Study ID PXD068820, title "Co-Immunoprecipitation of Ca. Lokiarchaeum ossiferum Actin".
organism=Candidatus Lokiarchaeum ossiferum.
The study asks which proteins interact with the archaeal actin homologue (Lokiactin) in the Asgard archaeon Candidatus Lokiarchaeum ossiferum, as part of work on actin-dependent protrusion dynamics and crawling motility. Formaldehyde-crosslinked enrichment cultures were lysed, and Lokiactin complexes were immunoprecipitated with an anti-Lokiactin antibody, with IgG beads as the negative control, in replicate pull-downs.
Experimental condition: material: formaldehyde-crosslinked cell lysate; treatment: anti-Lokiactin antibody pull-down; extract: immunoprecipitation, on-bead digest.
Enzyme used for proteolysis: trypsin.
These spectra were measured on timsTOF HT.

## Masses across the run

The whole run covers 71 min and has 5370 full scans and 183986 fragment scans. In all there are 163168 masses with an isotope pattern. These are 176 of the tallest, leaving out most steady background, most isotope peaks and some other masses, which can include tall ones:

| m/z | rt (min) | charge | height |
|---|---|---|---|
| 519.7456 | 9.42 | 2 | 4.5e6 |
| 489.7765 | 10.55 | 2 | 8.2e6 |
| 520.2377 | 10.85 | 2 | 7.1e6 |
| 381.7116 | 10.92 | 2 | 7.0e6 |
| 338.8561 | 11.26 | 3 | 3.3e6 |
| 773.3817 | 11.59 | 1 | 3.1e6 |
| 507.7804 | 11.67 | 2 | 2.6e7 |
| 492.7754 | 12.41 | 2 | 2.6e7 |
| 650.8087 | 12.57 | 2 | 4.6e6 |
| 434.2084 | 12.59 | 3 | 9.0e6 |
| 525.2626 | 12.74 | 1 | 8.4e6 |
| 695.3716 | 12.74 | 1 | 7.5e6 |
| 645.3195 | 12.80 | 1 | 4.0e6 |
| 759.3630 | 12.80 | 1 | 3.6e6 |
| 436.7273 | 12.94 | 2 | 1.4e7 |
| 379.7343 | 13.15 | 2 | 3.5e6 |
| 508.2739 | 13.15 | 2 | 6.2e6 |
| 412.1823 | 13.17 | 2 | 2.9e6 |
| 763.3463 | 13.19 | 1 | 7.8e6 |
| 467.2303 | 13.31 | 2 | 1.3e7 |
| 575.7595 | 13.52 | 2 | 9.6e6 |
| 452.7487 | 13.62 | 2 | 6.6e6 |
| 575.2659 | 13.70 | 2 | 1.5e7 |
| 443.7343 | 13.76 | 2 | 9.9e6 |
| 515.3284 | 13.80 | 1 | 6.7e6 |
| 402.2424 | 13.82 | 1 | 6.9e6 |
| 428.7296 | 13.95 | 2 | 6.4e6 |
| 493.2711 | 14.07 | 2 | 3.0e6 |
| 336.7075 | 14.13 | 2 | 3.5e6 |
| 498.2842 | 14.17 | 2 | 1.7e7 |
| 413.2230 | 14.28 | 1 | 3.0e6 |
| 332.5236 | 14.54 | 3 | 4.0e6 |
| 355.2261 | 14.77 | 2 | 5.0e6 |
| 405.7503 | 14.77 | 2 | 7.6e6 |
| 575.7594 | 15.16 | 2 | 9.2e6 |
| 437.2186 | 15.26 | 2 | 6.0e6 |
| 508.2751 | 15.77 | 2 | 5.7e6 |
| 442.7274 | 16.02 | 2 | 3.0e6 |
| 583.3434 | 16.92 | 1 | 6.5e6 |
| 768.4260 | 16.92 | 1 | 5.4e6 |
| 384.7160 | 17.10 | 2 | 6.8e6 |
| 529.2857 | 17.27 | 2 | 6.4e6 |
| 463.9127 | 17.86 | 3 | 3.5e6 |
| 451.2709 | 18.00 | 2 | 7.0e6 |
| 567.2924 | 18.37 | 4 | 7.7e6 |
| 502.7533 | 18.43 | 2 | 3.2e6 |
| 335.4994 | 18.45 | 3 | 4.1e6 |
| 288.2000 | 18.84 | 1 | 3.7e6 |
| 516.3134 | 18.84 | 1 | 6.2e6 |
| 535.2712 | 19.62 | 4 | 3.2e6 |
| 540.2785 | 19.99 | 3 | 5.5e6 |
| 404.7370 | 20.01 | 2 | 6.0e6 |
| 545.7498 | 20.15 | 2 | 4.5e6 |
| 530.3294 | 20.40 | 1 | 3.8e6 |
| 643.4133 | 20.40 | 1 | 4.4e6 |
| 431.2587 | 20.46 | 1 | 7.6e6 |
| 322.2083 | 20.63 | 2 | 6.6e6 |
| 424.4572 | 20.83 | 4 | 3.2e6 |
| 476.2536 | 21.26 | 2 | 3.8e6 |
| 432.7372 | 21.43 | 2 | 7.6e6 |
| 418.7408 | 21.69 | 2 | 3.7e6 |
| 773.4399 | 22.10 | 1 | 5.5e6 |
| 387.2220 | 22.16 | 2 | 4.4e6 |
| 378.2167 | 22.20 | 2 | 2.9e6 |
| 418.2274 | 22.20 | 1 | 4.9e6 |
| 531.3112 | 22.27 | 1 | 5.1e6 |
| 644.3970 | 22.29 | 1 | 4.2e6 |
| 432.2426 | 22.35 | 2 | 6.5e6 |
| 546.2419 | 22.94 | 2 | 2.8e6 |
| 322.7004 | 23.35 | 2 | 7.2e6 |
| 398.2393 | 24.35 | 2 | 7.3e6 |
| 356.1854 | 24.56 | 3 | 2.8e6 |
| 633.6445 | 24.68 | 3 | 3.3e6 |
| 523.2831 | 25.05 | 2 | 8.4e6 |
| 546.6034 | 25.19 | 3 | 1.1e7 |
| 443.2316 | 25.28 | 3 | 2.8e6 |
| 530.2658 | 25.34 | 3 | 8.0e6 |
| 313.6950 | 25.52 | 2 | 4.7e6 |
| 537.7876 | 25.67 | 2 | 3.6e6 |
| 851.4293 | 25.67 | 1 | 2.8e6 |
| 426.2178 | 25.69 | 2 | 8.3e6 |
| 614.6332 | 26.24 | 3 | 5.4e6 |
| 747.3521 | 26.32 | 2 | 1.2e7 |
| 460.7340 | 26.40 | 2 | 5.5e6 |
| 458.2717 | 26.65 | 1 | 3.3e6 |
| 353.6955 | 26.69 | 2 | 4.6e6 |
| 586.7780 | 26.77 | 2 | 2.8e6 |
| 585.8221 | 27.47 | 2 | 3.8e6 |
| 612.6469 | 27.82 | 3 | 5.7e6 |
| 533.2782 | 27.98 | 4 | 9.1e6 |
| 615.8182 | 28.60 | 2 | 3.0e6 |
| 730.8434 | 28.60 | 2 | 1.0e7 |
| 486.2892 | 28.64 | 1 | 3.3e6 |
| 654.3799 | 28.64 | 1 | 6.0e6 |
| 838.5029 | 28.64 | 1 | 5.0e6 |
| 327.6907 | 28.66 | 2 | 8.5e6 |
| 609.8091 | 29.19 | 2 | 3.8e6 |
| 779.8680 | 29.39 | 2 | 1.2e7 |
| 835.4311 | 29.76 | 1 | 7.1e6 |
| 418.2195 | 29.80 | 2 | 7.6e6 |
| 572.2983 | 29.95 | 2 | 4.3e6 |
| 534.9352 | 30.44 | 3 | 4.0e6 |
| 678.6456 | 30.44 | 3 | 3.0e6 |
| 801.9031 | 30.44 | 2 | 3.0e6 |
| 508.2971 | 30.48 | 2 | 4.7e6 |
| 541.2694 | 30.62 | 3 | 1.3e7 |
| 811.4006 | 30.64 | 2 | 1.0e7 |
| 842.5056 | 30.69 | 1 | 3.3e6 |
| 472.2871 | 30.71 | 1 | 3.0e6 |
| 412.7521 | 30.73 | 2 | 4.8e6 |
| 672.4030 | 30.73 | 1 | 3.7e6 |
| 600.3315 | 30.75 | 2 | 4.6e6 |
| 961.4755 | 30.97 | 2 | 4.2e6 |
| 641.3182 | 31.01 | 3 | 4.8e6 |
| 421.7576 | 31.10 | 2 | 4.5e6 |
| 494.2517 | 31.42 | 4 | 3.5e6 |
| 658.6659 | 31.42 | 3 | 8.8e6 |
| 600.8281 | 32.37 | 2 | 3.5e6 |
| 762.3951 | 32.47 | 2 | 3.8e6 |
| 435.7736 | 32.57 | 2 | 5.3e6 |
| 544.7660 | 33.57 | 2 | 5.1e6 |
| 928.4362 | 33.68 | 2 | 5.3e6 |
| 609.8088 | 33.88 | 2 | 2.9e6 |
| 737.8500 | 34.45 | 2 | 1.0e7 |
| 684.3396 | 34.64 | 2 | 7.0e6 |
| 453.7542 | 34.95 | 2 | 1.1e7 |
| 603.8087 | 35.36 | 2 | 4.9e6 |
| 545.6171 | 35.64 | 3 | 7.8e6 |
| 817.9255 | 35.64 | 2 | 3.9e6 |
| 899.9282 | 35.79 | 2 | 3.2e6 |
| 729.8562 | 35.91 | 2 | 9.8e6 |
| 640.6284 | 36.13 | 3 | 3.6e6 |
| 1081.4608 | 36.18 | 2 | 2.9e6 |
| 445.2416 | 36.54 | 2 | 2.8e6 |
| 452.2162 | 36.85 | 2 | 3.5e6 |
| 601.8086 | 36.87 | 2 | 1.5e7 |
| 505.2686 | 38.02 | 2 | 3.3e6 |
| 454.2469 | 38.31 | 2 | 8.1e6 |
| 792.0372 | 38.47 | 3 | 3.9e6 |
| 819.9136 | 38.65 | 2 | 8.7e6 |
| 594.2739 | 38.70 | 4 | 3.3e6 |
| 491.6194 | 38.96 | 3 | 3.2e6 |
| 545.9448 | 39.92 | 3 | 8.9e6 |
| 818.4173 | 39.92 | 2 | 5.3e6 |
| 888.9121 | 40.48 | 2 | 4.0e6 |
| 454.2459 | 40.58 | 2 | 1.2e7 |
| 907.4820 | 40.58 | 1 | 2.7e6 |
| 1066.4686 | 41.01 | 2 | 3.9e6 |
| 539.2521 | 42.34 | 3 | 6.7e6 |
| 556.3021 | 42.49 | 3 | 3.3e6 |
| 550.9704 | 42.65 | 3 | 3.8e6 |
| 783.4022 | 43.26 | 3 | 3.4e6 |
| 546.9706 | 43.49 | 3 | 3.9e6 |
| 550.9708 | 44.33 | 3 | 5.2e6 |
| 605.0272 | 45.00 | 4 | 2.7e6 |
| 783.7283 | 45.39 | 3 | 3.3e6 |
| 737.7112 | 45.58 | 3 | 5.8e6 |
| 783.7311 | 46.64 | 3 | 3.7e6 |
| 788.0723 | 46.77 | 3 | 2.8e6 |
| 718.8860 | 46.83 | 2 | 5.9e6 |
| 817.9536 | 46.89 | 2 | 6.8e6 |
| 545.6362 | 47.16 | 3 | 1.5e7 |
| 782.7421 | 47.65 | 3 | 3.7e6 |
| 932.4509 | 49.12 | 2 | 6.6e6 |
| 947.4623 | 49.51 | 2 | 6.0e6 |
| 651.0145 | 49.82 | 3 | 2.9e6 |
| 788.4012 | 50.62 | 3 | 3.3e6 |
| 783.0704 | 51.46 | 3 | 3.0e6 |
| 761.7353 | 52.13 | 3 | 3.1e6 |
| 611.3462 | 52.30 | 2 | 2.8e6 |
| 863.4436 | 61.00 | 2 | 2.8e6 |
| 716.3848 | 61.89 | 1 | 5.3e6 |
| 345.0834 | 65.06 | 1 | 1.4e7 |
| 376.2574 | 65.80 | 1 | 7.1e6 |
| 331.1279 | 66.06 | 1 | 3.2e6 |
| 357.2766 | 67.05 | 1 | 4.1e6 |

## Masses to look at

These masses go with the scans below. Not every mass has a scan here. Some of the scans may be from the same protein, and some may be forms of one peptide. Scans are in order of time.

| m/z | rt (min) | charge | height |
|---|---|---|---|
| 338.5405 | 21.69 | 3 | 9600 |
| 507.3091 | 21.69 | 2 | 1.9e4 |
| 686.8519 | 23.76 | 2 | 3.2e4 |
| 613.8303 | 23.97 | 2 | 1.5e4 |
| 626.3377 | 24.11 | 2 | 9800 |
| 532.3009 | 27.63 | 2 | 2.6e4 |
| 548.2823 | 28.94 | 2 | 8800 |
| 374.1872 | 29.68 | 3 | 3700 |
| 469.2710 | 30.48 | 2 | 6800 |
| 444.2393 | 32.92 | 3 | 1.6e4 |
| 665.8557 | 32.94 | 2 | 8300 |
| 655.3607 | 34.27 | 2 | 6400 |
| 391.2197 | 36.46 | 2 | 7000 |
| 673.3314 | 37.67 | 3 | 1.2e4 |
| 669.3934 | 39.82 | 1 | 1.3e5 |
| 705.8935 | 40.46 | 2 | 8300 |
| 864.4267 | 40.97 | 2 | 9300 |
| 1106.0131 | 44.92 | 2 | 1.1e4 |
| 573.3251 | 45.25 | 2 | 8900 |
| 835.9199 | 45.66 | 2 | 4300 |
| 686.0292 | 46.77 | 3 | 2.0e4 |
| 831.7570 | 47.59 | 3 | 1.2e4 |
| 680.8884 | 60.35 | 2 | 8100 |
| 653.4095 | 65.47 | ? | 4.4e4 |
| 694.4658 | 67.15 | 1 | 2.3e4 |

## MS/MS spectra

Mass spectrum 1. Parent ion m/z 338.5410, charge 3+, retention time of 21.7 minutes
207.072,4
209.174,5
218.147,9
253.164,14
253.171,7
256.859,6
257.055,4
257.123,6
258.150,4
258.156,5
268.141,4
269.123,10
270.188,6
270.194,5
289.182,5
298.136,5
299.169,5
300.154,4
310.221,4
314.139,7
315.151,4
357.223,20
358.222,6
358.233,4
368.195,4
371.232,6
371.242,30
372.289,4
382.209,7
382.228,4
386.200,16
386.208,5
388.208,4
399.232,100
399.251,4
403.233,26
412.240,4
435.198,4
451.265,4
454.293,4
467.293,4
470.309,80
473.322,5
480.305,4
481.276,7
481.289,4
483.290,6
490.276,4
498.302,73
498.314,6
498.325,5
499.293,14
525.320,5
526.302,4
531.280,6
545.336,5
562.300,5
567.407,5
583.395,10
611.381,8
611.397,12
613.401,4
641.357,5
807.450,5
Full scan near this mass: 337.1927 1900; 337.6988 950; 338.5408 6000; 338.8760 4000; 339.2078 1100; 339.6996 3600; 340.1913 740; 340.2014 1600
What each peak is: 218.147 -> y2 | 289.182 -> y3 | 403.233 -> y4 | 270.194 -> b2 | 399.232 -> b3 | 498.302 -> b4 | 611.381 -> b5 | 386.200 -> y4-NH3 | 499.293 -> y5-NH3 | 253.164 -> b2-NH3 | 382.209 -> b3-NH3 | 481.276 -> b4-NH3 | 371.242 -> a3 | 470.309 -> a4 | 257.123 -> int(NAA) | 299.169 -> int(LNA)
Sequence: IREVLNAAK
Probability correct: 99%
Runners-up: none in contention
From: Uncharacterized protein (NEF87_004594, A0ABY6HXQ7)

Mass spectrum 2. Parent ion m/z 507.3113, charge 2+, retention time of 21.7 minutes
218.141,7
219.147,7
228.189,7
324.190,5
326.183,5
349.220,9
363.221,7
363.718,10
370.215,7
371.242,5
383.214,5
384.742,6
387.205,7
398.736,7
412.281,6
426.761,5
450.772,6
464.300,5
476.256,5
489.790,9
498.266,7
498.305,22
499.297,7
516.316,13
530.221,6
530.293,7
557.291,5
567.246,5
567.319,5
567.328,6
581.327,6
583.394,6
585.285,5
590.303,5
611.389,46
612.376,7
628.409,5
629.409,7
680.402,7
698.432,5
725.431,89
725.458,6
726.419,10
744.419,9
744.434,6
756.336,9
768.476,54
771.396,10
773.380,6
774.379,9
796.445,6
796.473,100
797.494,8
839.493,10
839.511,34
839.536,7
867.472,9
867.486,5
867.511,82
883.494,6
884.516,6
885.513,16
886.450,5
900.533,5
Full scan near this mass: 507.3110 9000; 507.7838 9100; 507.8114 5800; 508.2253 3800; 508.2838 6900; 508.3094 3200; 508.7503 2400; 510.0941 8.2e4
What each peak is: 516.316 -> y5 | 744.419 -> y7 | 900.533 -> y8 | 450.772 -> y8++ | 498.305 -> b4 | 611.389 -> b5 | 725.431 -> b6 | 363.221 -> b6++ | 796.473 -> b7 | 398.736 -> b7++ | 867.511 -> b8 | 499.297 -> y5-NH3 | 726.419 -> y7-H2O | 883.494 -> y8-NH3 | 371.242 -> a3 | 583.394 -> a5 | 768.476 -> a7 | 839.511 -> a8
Sequence: IREVLNAAK
Probability correct: 99%
Runners-up: none in contention
From: Uncharacterized protein (NEF87_004594, A0ABY6HXQ7)

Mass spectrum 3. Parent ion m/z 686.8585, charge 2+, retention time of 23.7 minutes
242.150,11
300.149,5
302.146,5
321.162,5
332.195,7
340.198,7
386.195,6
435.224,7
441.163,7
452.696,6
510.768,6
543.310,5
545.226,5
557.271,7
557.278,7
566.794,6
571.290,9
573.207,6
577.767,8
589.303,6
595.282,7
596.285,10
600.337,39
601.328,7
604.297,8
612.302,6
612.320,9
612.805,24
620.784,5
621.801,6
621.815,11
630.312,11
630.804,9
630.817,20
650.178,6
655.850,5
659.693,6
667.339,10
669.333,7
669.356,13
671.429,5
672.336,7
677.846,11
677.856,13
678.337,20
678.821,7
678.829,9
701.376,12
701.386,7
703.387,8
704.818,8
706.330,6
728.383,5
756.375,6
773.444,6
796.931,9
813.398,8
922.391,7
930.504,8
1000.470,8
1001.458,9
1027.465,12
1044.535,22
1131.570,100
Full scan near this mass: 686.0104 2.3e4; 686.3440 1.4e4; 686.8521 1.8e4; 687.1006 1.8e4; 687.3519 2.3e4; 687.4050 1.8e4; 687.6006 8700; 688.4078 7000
What each peak is: 543.310 -> y5 | 600.337 -> y6 | 701.386 -> y7 | 930.504 -> y9 | 1044.535 -> y11 | 1131.570 -> y12 | 630.312 -> y13++ | 242.150 -> b2 | 571.290 -> b6 | 672.336 -> b7 | 557.278 -> y12-H2O++ | 621.801 -> y13-NH3++ | 612.302 -> b13-H2O++ | 612.805 -> b13-NH3++ | 677.856 -> precursor-H2O++ | 678.337 -> precursor-NH3++ | 340.198 -> int(GPKG)
Sequence: LQSGGQTTGPKGEI
Probability correct: 99%
Runners-up: none in contention
From: Uncharacterized protein (NEF87_004594, A0ABY6HXQ7)

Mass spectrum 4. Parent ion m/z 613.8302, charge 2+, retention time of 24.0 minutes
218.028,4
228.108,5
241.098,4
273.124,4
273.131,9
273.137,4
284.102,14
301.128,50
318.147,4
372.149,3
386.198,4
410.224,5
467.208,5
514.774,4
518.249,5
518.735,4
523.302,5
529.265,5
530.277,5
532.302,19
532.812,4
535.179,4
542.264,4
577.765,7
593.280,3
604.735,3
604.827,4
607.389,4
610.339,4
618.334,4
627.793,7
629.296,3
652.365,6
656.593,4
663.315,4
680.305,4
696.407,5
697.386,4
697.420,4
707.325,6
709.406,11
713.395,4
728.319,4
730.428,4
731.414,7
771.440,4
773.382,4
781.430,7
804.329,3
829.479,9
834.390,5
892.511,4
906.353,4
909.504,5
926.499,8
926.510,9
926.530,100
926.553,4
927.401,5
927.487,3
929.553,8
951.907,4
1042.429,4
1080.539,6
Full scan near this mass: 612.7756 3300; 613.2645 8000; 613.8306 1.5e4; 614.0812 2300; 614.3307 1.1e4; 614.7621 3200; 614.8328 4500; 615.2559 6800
What each peak is: 518.249 -> y4 | 829.479 -> y7 | 926.530 -> y8 | 532.302 -> y9++ | 301.128 -> b2 | 610.339 -> b5 | 709.406 -> b6 | 1080.539 -> b9 | 386.198 -> y3-H2O | 713.395 -> y6-NH3 | 909.504 -> y8-NH3 | 523.302 -> y9-H2O++ | 273.137 -> a2 | 604.827 -> precursor-H2O++ | 372.149 -> int(NEQ) | 652.365 -> int(PVLVNE)
Sequence: YHPVLVNEQK
Probability correct: 99%
Runners-up: none in contention
From: phenylalanine--tRNA ligase (NEF87_002479, A0ABY6HRR2)

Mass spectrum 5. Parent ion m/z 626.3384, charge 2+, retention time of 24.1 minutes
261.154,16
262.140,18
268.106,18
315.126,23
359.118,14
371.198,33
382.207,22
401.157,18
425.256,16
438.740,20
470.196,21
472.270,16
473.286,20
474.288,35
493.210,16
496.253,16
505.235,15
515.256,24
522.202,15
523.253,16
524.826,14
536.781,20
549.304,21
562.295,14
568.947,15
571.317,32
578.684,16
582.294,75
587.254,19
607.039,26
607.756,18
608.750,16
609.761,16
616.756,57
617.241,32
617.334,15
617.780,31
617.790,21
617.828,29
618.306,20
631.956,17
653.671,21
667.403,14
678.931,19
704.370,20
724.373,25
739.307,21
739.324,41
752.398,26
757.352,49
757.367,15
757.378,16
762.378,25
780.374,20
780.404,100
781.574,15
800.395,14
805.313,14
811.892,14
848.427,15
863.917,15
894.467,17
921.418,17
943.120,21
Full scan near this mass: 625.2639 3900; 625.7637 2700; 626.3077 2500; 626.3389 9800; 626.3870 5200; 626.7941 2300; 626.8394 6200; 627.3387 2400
What each peak is: 262.140 -> y2 | 472.270 -> y4 | 371.198 -> b3 | 582.294 -> b5 | 780.404 -> b7 | 762.378 -> b7-H2O | 752.398 -> a7 | 617.334 -> precursor-H2O++ | 617.828 -> precursor-NH3++
Sequence: RDVPNPTPIDK
Probability correct: 90%
Runners-up: none in contention
From: Uncharacterized protein (NEF87_004594, A0ABY6HXQ7)

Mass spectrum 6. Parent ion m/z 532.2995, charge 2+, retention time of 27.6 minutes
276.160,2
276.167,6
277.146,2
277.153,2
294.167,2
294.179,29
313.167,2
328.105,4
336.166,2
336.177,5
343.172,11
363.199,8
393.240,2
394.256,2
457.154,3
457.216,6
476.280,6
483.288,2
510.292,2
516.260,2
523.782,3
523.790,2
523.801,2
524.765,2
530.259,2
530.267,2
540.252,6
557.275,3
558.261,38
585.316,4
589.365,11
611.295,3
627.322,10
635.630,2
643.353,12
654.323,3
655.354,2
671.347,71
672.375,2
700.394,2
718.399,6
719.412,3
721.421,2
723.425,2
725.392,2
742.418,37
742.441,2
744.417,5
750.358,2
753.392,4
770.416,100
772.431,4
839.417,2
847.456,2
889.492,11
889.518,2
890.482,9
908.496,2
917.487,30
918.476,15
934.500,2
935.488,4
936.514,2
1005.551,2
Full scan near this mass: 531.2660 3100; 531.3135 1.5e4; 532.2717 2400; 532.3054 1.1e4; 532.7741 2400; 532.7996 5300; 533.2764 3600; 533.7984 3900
What each peak is: 294.179 -> y2 | 721.421 -> y6 | 343.172 -> b3 | 457.216 -> b4 | 558.261 -> b5 | 671.347 -> b6 | 336.177 -> b6++ | 770.416 -> b7 | 917.487 -> b8 | 277.153 -> y2-NH3 | 589.365 -> y5-H2O | 540.252 -> b5-H2O | 654.323 -> b6-NH3 | 753.392 -> b7-NH3 | 530.267 -> a5 | 643.353 -> a6 | 742.418 -> a7 | 889.492 -> a8 | 523.782 -> precursor-NH3++
Sequence: RADNTLVFK
Probability correct: 99%
Runners-up: none in contention
From: Uncharacterized protein (NEF87_004594, A0ABY6HXQ7)

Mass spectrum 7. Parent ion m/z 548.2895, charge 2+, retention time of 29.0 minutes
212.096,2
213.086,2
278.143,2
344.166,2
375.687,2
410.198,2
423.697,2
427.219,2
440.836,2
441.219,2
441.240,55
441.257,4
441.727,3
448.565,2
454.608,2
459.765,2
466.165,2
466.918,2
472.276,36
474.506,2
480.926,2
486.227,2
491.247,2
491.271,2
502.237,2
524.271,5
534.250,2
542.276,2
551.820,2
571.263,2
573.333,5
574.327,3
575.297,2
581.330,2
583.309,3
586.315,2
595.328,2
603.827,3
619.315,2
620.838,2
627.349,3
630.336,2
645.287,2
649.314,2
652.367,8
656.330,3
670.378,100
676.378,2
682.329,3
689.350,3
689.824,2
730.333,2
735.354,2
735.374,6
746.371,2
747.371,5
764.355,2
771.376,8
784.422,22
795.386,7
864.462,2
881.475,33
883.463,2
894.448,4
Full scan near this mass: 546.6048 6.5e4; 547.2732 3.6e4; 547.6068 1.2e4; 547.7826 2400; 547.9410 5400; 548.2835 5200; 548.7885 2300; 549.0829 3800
What each peak is: 472.276 -> y4 | 670.378 -> y6 | 784.422 -> y7 | 881.475 -> y8 | 441.240 -> y8++ | 652.367 -> y6-H2O | 427.219 -> int(TPID) | 524.271 -> int(PTPID)
Sequence: DVPNPTPIDK
Probability correct: 95%
Runners-up: none in contention
From: Uncharacterized protein (NEF87_004594, A0ABY6HXQ7)

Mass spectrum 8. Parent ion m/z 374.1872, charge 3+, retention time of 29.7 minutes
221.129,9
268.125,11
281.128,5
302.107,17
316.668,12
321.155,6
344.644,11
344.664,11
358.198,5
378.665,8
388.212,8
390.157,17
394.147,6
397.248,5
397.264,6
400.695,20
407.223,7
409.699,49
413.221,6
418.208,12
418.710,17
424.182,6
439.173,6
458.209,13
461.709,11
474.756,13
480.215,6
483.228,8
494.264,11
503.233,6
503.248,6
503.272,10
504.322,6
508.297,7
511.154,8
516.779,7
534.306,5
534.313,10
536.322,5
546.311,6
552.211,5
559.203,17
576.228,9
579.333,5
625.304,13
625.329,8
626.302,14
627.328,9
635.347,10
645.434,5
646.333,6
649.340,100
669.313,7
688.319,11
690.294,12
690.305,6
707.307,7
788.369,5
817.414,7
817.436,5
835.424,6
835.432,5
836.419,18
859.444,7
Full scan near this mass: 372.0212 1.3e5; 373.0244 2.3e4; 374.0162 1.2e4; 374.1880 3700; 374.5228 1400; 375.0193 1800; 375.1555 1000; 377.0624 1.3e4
What each peak is: 397.248 -> y3 | 534.313 -> y4 | 649.340 -> y5 | 835.424 -> y6 | 418.208 -> y6++ | 474.756 -> y7++ | 503.272 -> y8++ | 817.414 -> y6-H2O | 409.699 -> y6-NH3++ | 494.264 -> y8-H2O++ | 268.125 -> b3-H2O | 439.173 -> int(WDH) | 503.233 -> int(DHHL) | 576.228 -> int(WDHH)
Sequence: DGLWDHHLK
Probability correct: 85%
Runners-up: none in contention
From: Ferritin-like diiron domain-containing protein (NEF87_001683, A0ABY6HPF2)

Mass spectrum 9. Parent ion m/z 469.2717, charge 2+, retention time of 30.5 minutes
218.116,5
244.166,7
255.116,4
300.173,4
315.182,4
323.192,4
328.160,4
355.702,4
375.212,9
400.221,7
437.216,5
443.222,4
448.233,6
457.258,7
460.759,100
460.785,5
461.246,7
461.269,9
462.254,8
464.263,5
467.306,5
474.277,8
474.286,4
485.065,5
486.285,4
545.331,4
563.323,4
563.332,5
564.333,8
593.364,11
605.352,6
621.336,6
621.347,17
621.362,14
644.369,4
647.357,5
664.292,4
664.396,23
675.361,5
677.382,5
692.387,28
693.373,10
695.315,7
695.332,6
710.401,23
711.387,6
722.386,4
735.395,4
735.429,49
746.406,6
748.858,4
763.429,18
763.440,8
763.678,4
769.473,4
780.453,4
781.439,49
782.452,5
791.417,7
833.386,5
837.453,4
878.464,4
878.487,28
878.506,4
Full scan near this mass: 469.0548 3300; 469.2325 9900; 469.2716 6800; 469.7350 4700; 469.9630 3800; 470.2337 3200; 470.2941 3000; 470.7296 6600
What each peak is: 464.263 -> y4 | 563.332 -> y5 | 710.401 -> y6 | 355.702 -> y6++ | 781.439 -> y7 | 375.212 -> b3 | 474.286 -> b4 | 621.347 -> b5 | 692.387 -> b6 | 763.429 -> b7 | 693.373 -> y6-NH3 | 457.258 -> b4-NH3 | 675.361 -> b6-NH3 | 746.406 -> b7-NH3 | 664.396 -> a6 | 735.429 -> a7 | 460.759 -> precursor-NH3++
Sequence: RAFVFAAR
Probability correct: 99%
Runners-up: none in contention
From: Uncharacterized protein (NEF87_004594, A0ABY6HXQ7)

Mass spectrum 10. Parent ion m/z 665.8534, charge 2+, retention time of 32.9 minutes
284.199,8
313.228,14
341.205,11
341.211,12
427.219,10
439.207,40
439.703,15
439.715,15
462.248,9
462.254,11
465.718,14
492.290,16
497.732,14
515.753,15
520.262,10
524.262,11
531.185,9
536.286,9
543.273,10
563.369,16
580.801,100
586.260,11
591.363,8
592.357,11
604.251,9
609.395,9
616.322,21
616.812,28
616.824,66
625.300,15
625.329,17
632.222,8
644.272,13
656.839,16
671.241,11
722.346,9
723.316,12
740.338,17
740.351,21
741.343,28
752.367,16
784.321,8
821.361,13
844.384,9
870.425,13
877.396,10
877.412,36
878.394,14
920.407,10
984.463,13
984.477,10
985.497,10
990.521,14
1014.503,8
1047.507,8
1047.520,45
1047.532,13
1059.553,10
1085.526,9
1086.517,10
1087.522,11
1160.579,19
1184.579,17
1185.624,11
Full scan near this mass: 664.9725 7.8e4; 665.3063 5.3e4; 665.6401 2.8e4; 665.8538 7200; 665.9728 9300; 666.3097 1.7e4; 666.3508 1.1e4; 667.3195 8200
What each peak is: 462.254 -> y4 | 625.329 -> y5 | 740.351 -> y6 | 877.412 -> y7 | 439.207 -> y7++ | 1047.507 -> y9 | 524.262 -> y9++ | 1160.579 -> y10 | 580.801 -> y10++ | 616.322 -> y11++ | 284.199 -> b3 | 591.363 -> b6 | 984.477 -> b9 | 1085.526 -> b10 | 543.273 -> b10++ | 1184.579 -> b11 | 722.346 -> y6-H2O | 723.316 -> y6-NH3 | 515.753 -> y9-NH3++ | 563.369 -> a6 | 656.839 -> precursor-H2O++ | 531.185 -> int(HDYD)
Sequence: VAIGIHDYDTVK
Probability correct: 99%
Runners-up: none in contention
From: phenylalanine--tRNA ligase (NEF87_002479, A0ABY6HRR2)

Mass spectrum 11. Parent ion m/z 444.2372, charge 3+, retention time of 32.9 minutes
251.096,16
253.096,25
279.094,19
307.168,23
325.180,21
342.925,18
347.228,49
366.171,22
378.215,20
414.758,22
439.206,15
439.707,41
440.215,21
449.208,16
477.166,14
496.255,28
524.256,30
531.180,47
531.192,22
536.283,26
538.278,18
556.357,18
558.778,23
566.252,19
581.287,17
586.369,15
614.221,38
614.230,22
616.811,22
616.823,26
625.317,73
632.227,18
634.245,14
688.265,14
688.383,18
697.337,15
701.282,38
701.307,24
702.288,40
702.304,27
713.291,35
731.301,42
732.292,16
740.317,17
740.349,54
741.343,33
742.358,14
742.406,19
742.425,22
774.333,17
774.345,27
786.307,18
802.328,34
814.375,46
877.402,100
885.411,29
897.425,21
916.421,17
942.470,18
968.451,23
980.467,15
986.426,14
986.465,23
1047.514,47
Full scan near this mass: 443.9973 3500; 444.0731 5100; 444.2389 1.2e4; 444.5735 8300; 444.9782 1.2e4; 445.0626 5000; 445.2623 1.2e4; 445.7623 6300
Same neutral mass as scan 10, at another charge and at about the same time. Shared peaks include that scan's y5, y6, y7, y7++, y9 and y9++.
What each peak is: 347.228 -> y3 | 625.317 -> y5 | 740.349 -> y6 | 877.402 -> y7 | 439.206 -> y7++ | 1047.514 -> y9 | 524.256 -> y9++ | 688.383 -> b7-H2O | 531.180 -> int(HDYD)
Sequence: VAIGIHDYDTVK
Probability correct: 90%
Runners-up: none in contention
From: phenylalanine--tRNA ligase (NEF87_002479, A0ABY6HRR2)

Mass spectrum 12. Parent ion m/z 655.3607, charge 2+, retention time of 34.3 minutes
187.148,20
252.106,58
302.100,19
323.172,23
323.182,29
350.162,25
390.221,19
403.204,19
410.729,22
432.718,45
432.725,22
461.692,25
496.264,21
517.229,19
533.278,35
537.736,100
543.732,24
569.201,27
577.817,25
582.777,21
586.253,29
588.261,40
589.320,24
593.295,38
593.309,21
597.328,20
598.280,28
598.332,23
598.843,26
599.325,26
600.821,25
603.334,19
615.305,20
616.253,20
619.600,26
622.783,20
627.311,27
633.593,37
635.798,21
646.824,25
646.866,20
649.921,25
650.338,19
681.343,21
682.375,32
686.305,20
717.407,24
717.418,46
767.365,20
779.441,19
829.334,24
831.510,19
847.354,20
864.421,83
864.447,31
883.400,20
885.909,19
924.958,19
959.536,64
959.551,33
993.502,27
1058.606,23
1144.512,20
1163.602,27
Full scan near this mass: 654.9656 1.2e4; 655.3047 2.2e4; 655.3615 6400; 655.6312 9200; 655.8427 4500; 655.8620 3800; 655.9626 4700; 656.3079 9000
What each peak is: 717.418 -> y7 | 959.536 -> y9 | 1058.606 -> y10 | 598.332 -> y11++ | 252.106 -> b3 | 593.309 -> b6 | 650.338 -> b7 | 864.447 -> b9 | 432.725 -> b9++ | 993.502 -> b10 | 1163.602 -> b12
Sequence: GGHVELGTLEAVK
Probability correct: 99%
Runners-up: none in contention
From: Ferritin-like diiron domain-containing protein (NEF87_001683, A0ABY6HPF2)

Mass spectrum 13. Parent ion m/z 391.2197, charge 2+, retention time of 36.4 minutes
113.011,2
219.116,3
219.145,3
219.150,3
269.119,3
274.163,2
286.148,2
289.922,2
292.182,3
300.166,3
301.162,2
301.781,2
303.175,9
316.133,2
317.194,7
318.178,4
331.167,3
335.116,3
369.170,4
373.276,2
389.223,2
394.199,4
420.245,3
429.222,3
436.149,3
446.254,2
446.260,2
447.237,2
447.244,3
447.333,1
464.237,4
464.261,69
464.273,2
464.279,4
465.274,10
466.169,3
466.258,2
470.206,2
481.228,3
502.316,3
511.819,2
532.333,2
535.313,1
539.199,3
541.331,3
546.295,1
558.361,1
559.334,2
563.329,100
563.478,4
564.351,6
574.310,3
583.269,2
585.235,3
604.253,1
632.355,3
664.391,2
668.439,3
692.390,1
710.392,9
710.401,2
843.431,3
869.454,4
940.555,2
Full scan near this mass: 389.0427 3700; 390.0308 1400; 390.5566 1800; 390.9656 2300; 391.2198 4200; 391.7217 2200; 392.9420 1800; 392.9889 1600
Relative to scan 9, the neutral mass is about 156.10 Da lighter. The peaks in common include scan 9's y4, y5 and y6. Moved by the same mass: scan 9's b4 to 318.178 (b3 here).
What each peak is: 317.194 -> y3 | 464.261 -> y4 | 563.329 -> y5 | 710.401 -> y6 | 219.116 -> b2 | 318.178 -> b3 | 446.254 -> y4-H2O | 546.295 -> y5-NH3 | 300.166 -> b3-H2O | 447.237 -> b4-H2O
Sequence: AFVFAAR
Probability correct: 95%
Runners-up: none in contention
From: Uncharacterized protein (NEF87_004594, A0ABY6HXQ7)

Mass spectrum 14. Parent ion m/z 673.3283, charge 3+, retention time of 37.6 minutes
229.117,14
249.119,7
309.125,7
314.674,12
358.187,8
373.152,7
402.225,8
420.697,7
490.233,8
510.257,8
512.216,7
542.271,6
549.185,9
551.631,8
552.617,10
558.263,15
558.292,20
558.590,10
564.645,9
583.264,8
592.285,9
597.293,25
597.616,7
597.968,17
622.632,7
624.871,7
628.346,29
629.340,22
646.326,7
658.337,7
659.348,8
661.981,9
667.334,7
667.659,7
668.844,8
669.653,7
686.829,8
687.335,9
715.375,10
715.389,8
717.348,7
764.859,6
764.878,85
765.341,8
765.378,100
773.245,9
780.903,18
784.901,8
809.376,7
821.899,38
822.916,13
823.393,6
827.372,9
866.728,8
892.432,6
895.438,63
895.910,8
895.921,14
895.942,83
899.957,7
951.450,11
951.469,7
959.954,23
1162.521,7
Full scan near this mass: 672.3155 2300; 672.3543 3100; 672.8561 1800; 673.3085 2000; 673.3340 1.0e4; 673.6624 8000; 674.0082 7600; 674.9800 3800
What each peak is: 628.346 -> y6 | 314.674 -> y6++ | 715.375 -> y7 | 358.187 -> y7++ | 764.878 -> y14++ | 821.899 -> y15++ | 895.438 -> y16++ | 597.293 -> y16+++ | 959.954 -> y17++ | 229.117 -> b2 | 490.233 -> b4 | 951.450 -> y17-NH3++ | 420.697 -> b7-NH3++ | 686.829 -> b12-H2O++ | 667.334 -> precursor-H2O+++ | 667.659 -> precursor-NH3+++ | 687.335 -> b12-H2O++ M+1 | 765.378 -> y14++ M+1 | 895.942 -> y16++ M+1
Sequence: VEFNPNRPDFSSPEGVAR
Probability correct: 90%
Runners-up: none in contention
From: phenylalanine--tRNA ligase (NEF87_002479, A0ABY6HRR2)

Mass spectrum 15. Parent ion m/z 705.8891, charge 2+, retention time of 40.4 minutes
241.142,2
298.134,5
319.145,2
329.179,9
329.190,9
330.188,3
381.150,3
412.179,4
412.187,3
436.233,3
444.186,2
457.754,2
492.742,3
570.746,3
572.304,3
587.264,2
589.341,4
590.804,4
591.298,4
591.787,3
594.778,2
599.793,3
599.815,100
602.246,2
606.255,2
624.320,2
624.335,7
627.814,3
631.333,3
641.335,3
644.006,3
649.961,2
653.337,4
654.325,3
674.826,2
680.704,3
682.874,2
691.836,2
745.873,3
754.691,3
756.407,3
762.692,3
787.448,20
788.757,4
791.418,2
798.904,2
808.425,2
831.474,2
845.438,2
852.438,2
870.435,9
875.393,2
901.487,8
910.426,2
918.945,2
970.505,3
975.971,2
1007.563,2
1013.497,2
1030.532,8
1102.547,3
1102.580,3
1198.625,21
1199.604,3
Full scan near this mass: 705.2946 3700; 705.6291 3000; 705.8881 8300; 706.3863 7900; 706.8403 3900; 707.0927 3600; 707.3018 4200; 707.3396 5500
What each peak is: 329.190 -> y3 | 589.341 -> y5 | 787.448 -> y7 | 901.487 -> y8 | 1030.532 -> y9 | 1198.625 -> y11 | 599.815 -> y11++ | 624.335 -> b6 | 1013.497 -> y9-NH3 | 590.804 -> y11-H2O++ | 591.298 -> y11-NH3++
Sequence: IVPAENPTFIPGR
Probability correct: 99%
Runners-up: none in contention
From: phenylalanine--tRNA ligase (NEF87_002479, A0ABY6HRR2)

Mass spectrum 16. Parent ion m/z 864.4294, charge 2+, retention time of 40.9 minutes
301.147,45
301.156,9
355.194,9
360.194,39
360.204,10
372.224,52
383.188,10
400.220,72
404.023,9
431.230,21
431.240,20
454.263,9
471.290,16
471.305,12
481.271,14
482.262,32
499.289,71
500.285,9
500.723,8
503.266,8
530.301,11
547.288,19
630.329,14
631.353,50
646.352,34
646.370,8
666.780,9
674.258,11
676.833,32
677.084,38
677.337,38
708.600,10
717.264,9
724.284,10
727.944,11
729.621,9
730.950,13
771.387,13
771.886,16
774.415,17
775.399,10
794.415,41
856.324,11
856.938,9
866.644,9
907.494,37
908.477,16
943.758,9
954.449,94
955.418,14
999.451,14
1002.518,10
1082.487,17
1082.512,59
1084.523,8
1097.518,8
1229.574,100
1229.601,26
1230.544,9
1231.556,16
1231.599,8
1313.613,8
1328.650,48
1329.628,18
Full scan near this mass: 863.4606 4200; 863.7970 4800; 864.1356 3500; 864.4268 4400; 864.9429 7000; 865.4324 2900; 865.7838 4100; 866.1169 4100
What each peak is: 360.204 -> y3 | 431.240 -> y4 | 530.301 -> y5 | 631.353 -> y6 | 794.415 -> y7 | 954.449 -> y8 | 1082.512 -> y9 | 1229.574 -> y10 | 1328.650 -> y11 | 771.387 -> y13++ | 301.147 -> b3 | 400.220 -> b4 | 499.289 -> b5 | 646.352 -> b6 | 774.415 -> b7 | 1097.518 -> b9 | 383.188 -> b4-NH3 | 481.271 -> b5-H2O | 482.262 -> b5-NH3 | 372.224 -> a4 | 471.290 -> a5 | 771.886 -> y13++ M+1
Sequence: VSNVVFQC(+57.02)YTVAGQR
Probability correct: 99%
Runners-up: none in contention
From: Uncharacterized protein (NEF87_004594, A0ABY6HXQ7)

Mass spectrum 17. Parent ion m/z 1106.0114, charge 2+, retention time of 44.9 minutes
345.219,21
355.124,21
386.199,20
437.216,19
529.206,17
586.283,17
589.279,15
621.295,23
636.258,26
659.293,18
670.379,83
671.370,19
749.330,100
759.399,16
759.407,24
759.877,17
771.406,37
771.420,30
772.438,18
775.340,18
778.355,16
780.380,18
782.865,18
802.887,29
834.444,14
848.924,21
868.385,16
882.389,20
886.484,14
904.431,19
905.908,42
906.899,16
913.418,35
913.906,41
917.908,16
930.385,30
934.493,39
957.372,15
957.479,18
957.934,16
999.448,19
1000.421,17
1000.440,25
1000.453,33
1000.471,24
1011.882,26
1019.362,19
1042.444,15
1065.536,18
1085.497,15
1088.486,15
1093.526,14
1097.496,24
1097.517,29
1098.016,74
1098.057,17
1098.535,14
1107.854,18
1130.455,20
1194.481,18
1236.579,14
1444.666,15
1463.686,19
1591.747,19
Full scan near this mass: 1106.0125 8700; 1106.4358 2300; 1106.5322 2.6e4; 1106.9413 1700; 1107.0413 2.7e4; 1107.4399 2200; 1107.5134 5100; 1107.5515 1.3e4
What each peak is: 345.219 -> y3 | 670.379 -> y6 | 771.420 -> y7 | 934.493 -> y8 | 1065.536 -> y9 | 1591.747 -> y14 | 749.330 -> b6 | 1444.666 -> y13-H2O | 1097.496 -> precursor-NH3++
Sequence: VIYEDEPDNAMYTPDLTPK
Probability correct: 90%
Runners-up: none in contention
From: phenylalanine--tRNA ligase (NEF87_002479, A0ABY6HRR2)

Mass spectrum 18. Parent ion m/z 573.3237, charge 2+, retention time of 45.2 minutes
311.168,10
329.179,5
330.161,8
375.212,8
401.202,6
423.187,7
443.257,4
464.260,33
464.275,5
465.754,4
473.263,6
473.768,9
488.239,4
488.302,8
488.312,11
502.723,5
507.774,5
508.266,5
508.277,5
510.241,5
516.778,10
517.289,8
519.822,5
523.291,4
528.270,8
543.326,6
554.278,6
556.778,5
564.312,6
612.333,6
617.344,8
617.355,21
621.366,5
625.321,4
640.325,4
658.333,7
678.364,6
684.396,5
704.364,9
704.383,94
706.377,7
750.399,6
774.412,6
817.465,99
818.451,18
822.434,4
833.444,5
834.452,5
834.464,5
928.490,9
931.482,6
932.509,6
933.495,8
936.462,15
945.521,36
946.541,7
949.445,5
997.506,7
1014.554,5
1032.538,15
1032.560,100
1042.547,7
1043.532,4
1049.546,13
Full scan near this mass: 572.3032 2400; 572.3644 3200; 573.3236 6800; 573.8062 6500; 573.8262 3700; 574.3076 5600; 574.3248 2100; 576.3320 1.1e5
What each peak is: 488.312 -> y4 | 617.355 -> y5 | 704.383 -> y6 | 817.465 -> y7 | 945.521 -> y8 | 473.263 -> y8++ | 1032.560 -> y9 | 516.778 -> y9++ | 329.179 -> b3 | 658.333 -> b6 | 928.490 -> y8-NH3 | 464.260 -> y8-H2O++ | 1014.554 -> y9-H2O | 507.774 -> y9-H2O++ | 508.266 -> y9-NH3++ | 311.168 -> b3-H2O | 640.325 -> b6-H2O | 564.312 -> precursor-H2O++ | 508.277 -> y9-H2O++ M+1
Sequence: ISQLSELLDK
Probability correct: 99%
Runners-up: none in contention
From: phenylalanine--tRNA ligase (NEF87_002479, A0ABY6HRR2)

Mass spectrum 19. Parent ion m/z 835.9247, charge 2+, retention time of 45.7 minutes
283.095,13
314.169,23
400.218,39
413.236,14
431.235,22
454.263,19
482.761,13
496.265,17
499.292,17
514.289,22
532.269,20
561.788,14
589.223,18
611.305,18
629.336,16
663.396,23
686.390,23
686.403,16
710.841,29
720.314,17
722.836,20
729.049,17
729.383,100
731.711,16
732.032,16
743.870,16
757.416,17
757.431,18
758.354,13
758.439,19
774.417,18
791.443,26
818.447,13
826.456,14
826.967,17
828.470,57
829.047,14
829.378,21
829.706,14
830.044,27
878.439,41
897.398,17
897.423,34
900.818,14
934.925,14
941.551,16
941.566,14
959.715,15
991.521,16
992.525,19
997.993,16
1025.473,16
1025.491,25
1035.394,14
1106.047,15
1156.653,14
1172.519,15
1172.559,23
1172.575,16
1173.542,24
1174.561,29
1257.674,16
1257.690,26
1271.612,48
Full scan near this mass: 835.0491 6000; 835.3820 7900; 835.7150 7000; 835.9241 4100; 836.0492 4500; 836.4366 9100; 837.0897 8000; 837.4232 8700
Against scan 16, this peptide measures about 57.01 Da lighter. The peaks in common include that scan's b4, b5, b7 and y4. Moved by the same mass: that scan's y8 to 897.423, y9 to 1025.491, y10 to 1172.559.
What each peak is: 431.235 -> y4 | 897.423 -> y8 | 1025.491 -> y9 | 1172.559 -> y10 | 1271.612 -> y11 | 400.218 -> b4 | 499.292 -> b5 | 774.417 -> b7 | 629.336 -> b6-NH3
Sequence: VSNVVFQCYTVAGQR
Probability correct: 75%
Runners-up: none in contention
From: Uncharacterized protein (NEF87_004594, A0ABY6HXQ7), if the peptide is right

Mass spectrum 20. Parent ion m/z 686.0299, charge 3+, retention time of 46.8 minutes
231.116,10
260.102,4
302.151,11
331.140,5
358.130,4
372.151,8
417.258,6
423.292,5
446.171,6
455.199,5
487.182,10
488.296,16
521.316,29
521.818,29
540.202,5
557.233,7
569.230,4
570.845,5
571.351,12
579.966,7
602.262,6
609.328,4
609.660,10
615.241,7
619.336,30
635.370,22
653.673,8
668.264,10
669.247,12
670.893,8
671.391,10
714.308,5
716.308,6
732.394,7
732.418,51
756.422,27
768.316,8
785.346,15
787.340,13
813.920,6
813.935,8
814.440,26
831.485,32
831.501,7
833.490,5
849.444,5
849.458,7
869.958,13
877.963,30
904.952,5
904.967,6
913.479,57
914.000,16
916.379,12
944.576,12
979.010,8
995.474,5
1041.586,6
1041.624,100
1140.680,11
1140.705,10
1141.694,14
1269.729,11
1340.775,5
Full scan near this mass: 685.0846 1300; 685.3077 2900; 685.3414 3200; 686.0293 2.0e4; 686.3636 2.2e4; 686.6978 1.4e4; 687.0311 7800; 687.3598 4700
What each peak is: 417.258 -> y3 | 488.296 -> y4 | 619.336 -> y5 | 732.418 -> y6 | 831.485 -> y7 | 944.576 -> y8 | 1041.624 -> y9 | 521.316 -> y9++ | 1140.680 -> y10 | 570.845 -> y10++ | 1269.729 -> y11 | 635.370 -> y11++ | 1340.775 -> y12 | 670.893 -> y12++ | 756.422 -> y14++ | 813.935 -> y15++ | 849.458 -> y16++ | 877.963 -> y17++ | 913.479 -> y18++ | 609.328 -> y18+++ | 979.010 -> y19++ | 231.116 -> b2 | 302.151 -> b3 | 602.262 -> b7 | 716.308 -> b8 | 787.340 -> b9 | 916.379 -> b10 | 904.967 -> y18-NH3++ | 372.151 -> int(GNAE) | 521.818 -> y9++ M+1 | 671.391 -> y12++ M+1
Sequence: VMAGADGNAEVPLVLMANKR
Probability correct: 99%
Runners-up: none in contention
From: Uncharacterized protein (NEF87_004594, A0ABY6HXQ7)

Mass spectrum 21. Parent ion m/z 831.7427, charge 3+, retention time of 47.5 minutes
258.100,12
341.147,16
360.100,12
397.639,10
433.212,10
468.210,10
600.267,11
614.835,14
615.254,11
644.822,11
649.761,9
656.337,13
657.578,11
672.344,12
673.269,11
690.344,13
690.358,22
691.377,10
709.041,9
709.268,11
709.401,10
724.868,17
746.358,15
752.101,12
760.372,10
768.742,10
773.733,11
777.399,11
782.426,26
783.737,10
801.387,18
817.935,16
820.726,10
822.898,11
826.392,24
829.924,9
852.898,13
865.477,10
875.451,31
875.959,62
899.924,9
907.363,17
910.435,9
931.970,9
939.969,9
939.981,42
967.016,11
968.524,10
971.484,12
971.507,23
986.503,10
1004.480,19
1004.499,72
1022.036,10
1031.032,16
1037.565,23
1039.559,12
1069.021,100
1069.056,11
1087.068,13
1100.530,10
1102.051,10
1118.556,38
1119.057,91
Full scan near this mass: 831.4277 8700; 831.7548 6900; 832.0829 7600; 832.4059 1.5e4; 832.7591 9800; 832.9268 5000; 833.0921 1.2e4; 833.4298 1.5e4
What each peak is: 865.477 -> y7 | 1037.565 -> y9 | 782.426 -> y14++ | 817.935 -> y15++ | 875.451 -> y16++ | 939.981 -> y17++ | 1004.499 -> y18++ | 1069.021 -> y19++ | 1118.556 -> y20++ | 615.254 -> b5 | 468.210 -> b4-H2O | 875.959 -> y16++ M+1 | 1119.057 -> y20++ M+1
Sequence: EQVEEEDAANDLLATYELQGKK
Probability correct: 90%
Runners-up: none in contention
From: Ferritin-like diiron domain-containing protein (NEF87_001683, A0ABY6HPF2)

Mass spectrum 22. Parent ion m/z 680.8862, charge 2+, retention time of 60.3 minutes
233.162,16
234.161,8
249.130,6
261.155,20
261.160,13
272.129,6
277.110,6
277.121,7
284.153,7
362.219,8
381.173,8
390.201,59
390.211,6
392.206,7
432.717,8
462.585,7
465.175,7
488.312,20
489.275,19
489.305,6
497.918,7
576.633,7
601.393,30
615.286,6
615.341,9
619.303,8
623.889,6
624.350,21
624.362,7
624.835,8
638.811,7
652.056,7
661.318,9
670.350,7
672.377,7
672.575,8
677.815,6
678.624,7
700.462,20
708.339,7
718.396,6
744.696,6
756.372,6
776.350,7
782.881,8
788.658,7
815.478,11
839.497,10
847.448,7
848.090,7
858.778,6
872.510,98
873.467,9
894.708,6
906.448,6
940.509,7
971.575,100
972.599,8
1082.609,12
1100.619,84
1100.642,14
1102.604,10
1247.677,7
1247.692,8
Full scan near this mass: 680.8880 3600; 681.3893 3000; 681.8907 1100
What each peak is: 488.312 -> y4 | 601.393 -> y5 | 700.462 -> y6 | 815.478 -> y7 | 872.510 -> y8 | 971.575 -> y9 | 1100.619 -> y10 | 1247.692 -> y11 | 624.350 -> y11++ | 261.160 -> b2 | 390.201 -> b3 | 489.275 -> b4 | 661.318 -> b6 | 873.467 -> b8 | 1082.609 -> y10-H2O | 615.341 -> y11-H2O++ | 233.162 -> a2 | 672.377 -> precursor-NH3++ | 277.121 -> int(FE)
Sequence: LFEVGDVILLDK
Probability correct: 99%
Runners-up: none in contention
From: phenylalanine--tRNA ligase (NEF87_002479, A0ABY6HRR2)

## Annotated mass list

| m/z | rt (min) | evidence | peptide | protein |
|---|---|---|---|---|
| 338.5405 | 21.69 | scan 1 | IREVLNAAK | Uncharacterized protein (A0ABY6HXQ7) |
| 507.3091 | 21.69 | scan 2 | IREVLNAAK | Uncharacterized protein (A0ABY6HXQ7) |
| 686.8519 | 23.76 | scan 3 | LQSGGQTTGPKGEI | Uncharacterized protein (A0ABY6HXQ7) |
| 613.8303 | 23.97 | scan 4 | YHPVLVNEQK | phenylalanine--tRNA ligase (A0ABY6HRR2) |
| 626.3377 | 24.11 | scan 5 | RDVPNPTPIDK | Uncharacterized protein (A0ABY6HXQ7) |
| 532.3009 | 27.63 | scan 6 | RADNTLVFK | Uncharacterized protein (A0ABY6HXQ7) |
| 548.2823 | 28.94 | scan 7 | DVPNPTPIDK | Uncharacterized protein (A0ABY6HXQ7) |
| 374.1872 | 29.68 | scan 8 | DGLWDHHLK | Ferritin-like diiron domain-containing protein (A0ABY6HPF2) |
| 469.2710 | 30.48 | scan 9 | RAFVFAAR | Uncharacterized protein (A0ABY6HXQ7) |
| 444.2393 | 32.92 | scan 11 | VAIGIHDYDTVK | phenylalanine--tRNA ligase (A0ABY6HRR2) |
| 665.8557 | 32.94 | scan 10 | VAIGIHDYDTVK | phenylalanine--tRNA ligase (A0ABY6HRR2) |
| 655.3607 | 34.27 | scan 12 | GGHVELGTLEAVK | Ferritin-like diiron domain-containing protein (A0ABY6HPF2) |
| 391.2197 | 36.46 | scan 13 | AFVFAAR | Uncharacterized protein (A0ABY6HXQ7) |
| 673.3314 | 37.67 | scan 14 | VEFNPNRPDFSSPEGVAR | phenylalanine--tRNA ligase (A0ABY6HRR2) |
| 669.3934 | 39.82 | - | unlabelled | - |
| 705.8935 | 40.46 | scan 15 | IVPAENPTFIPGR | phenylalanine--tRNA ligase (A0ABY6HRR2) |
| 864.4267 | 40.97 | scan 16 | VSNVVFQC(+57.02)YTVAGQR | Uncharacterized protein (A0ABY6HXQ7) |
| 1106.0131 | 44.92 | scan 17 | VIYEDEPDNAMYTPDLTPK | phenylalanine--tRNA ligase (A0ABY6HRR2) |
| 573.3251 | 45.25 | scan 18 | ISQLSELLDK | phenylalanine--tRNA ligase (A0ABY6HRR2) |
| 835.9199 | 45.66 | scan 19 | VSNVVFQCYTVAGQR (uncertain) | Uncharacterized protein (A0ABY6HXQ7), if the peptide is right |
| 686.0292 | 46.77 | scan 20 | VMAGADGNAEVPLVLMANKR | Uncharacterized protein (A0ABY6HXQ7) |
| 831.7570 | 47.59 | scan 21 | EQVEEEDAANDLLATYELQGKK | Ferritin-like diiron domain-containing protein (A0ABY6HPF2) |
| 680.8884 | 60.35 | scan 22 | LFEVGDVILLDK | phenylalanine--tRNA ligase (A0ABY6HRR2) |
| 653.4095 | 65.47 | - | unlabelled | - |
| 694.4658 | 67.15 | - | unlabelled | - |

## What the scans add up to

- Scans 1, 2, 3, 5, 6, 7, 9, 13, 16 and 20: 9 peptides of Uncharacterized protein (NEF87_004594, A0ABY6HXQ7). These scans cover residues 6-14, 63-77, 122-160, 179-186 and 196-209 of its 209 residues. Scan 19 may belong here too.
- Scans 4, 10, 11, 14, 15, 17, 18 and 22: 7 peptides of phenylalanine--tRNA ligase (NEF87_002479, A0ABY6HRR2). These scans cover residues 8-17, 47-64, 138-149, 266-284, 367-376, 450-461 and 506-518 of its 563 residues.
- Scans 8, 12 and 21: 3 peptides of Ferritin-like diiron domain-containing protein (NEF87_001683, A0ABY6HPF2). These scans cover residues 67-79 and 128-158 of its 160 residues.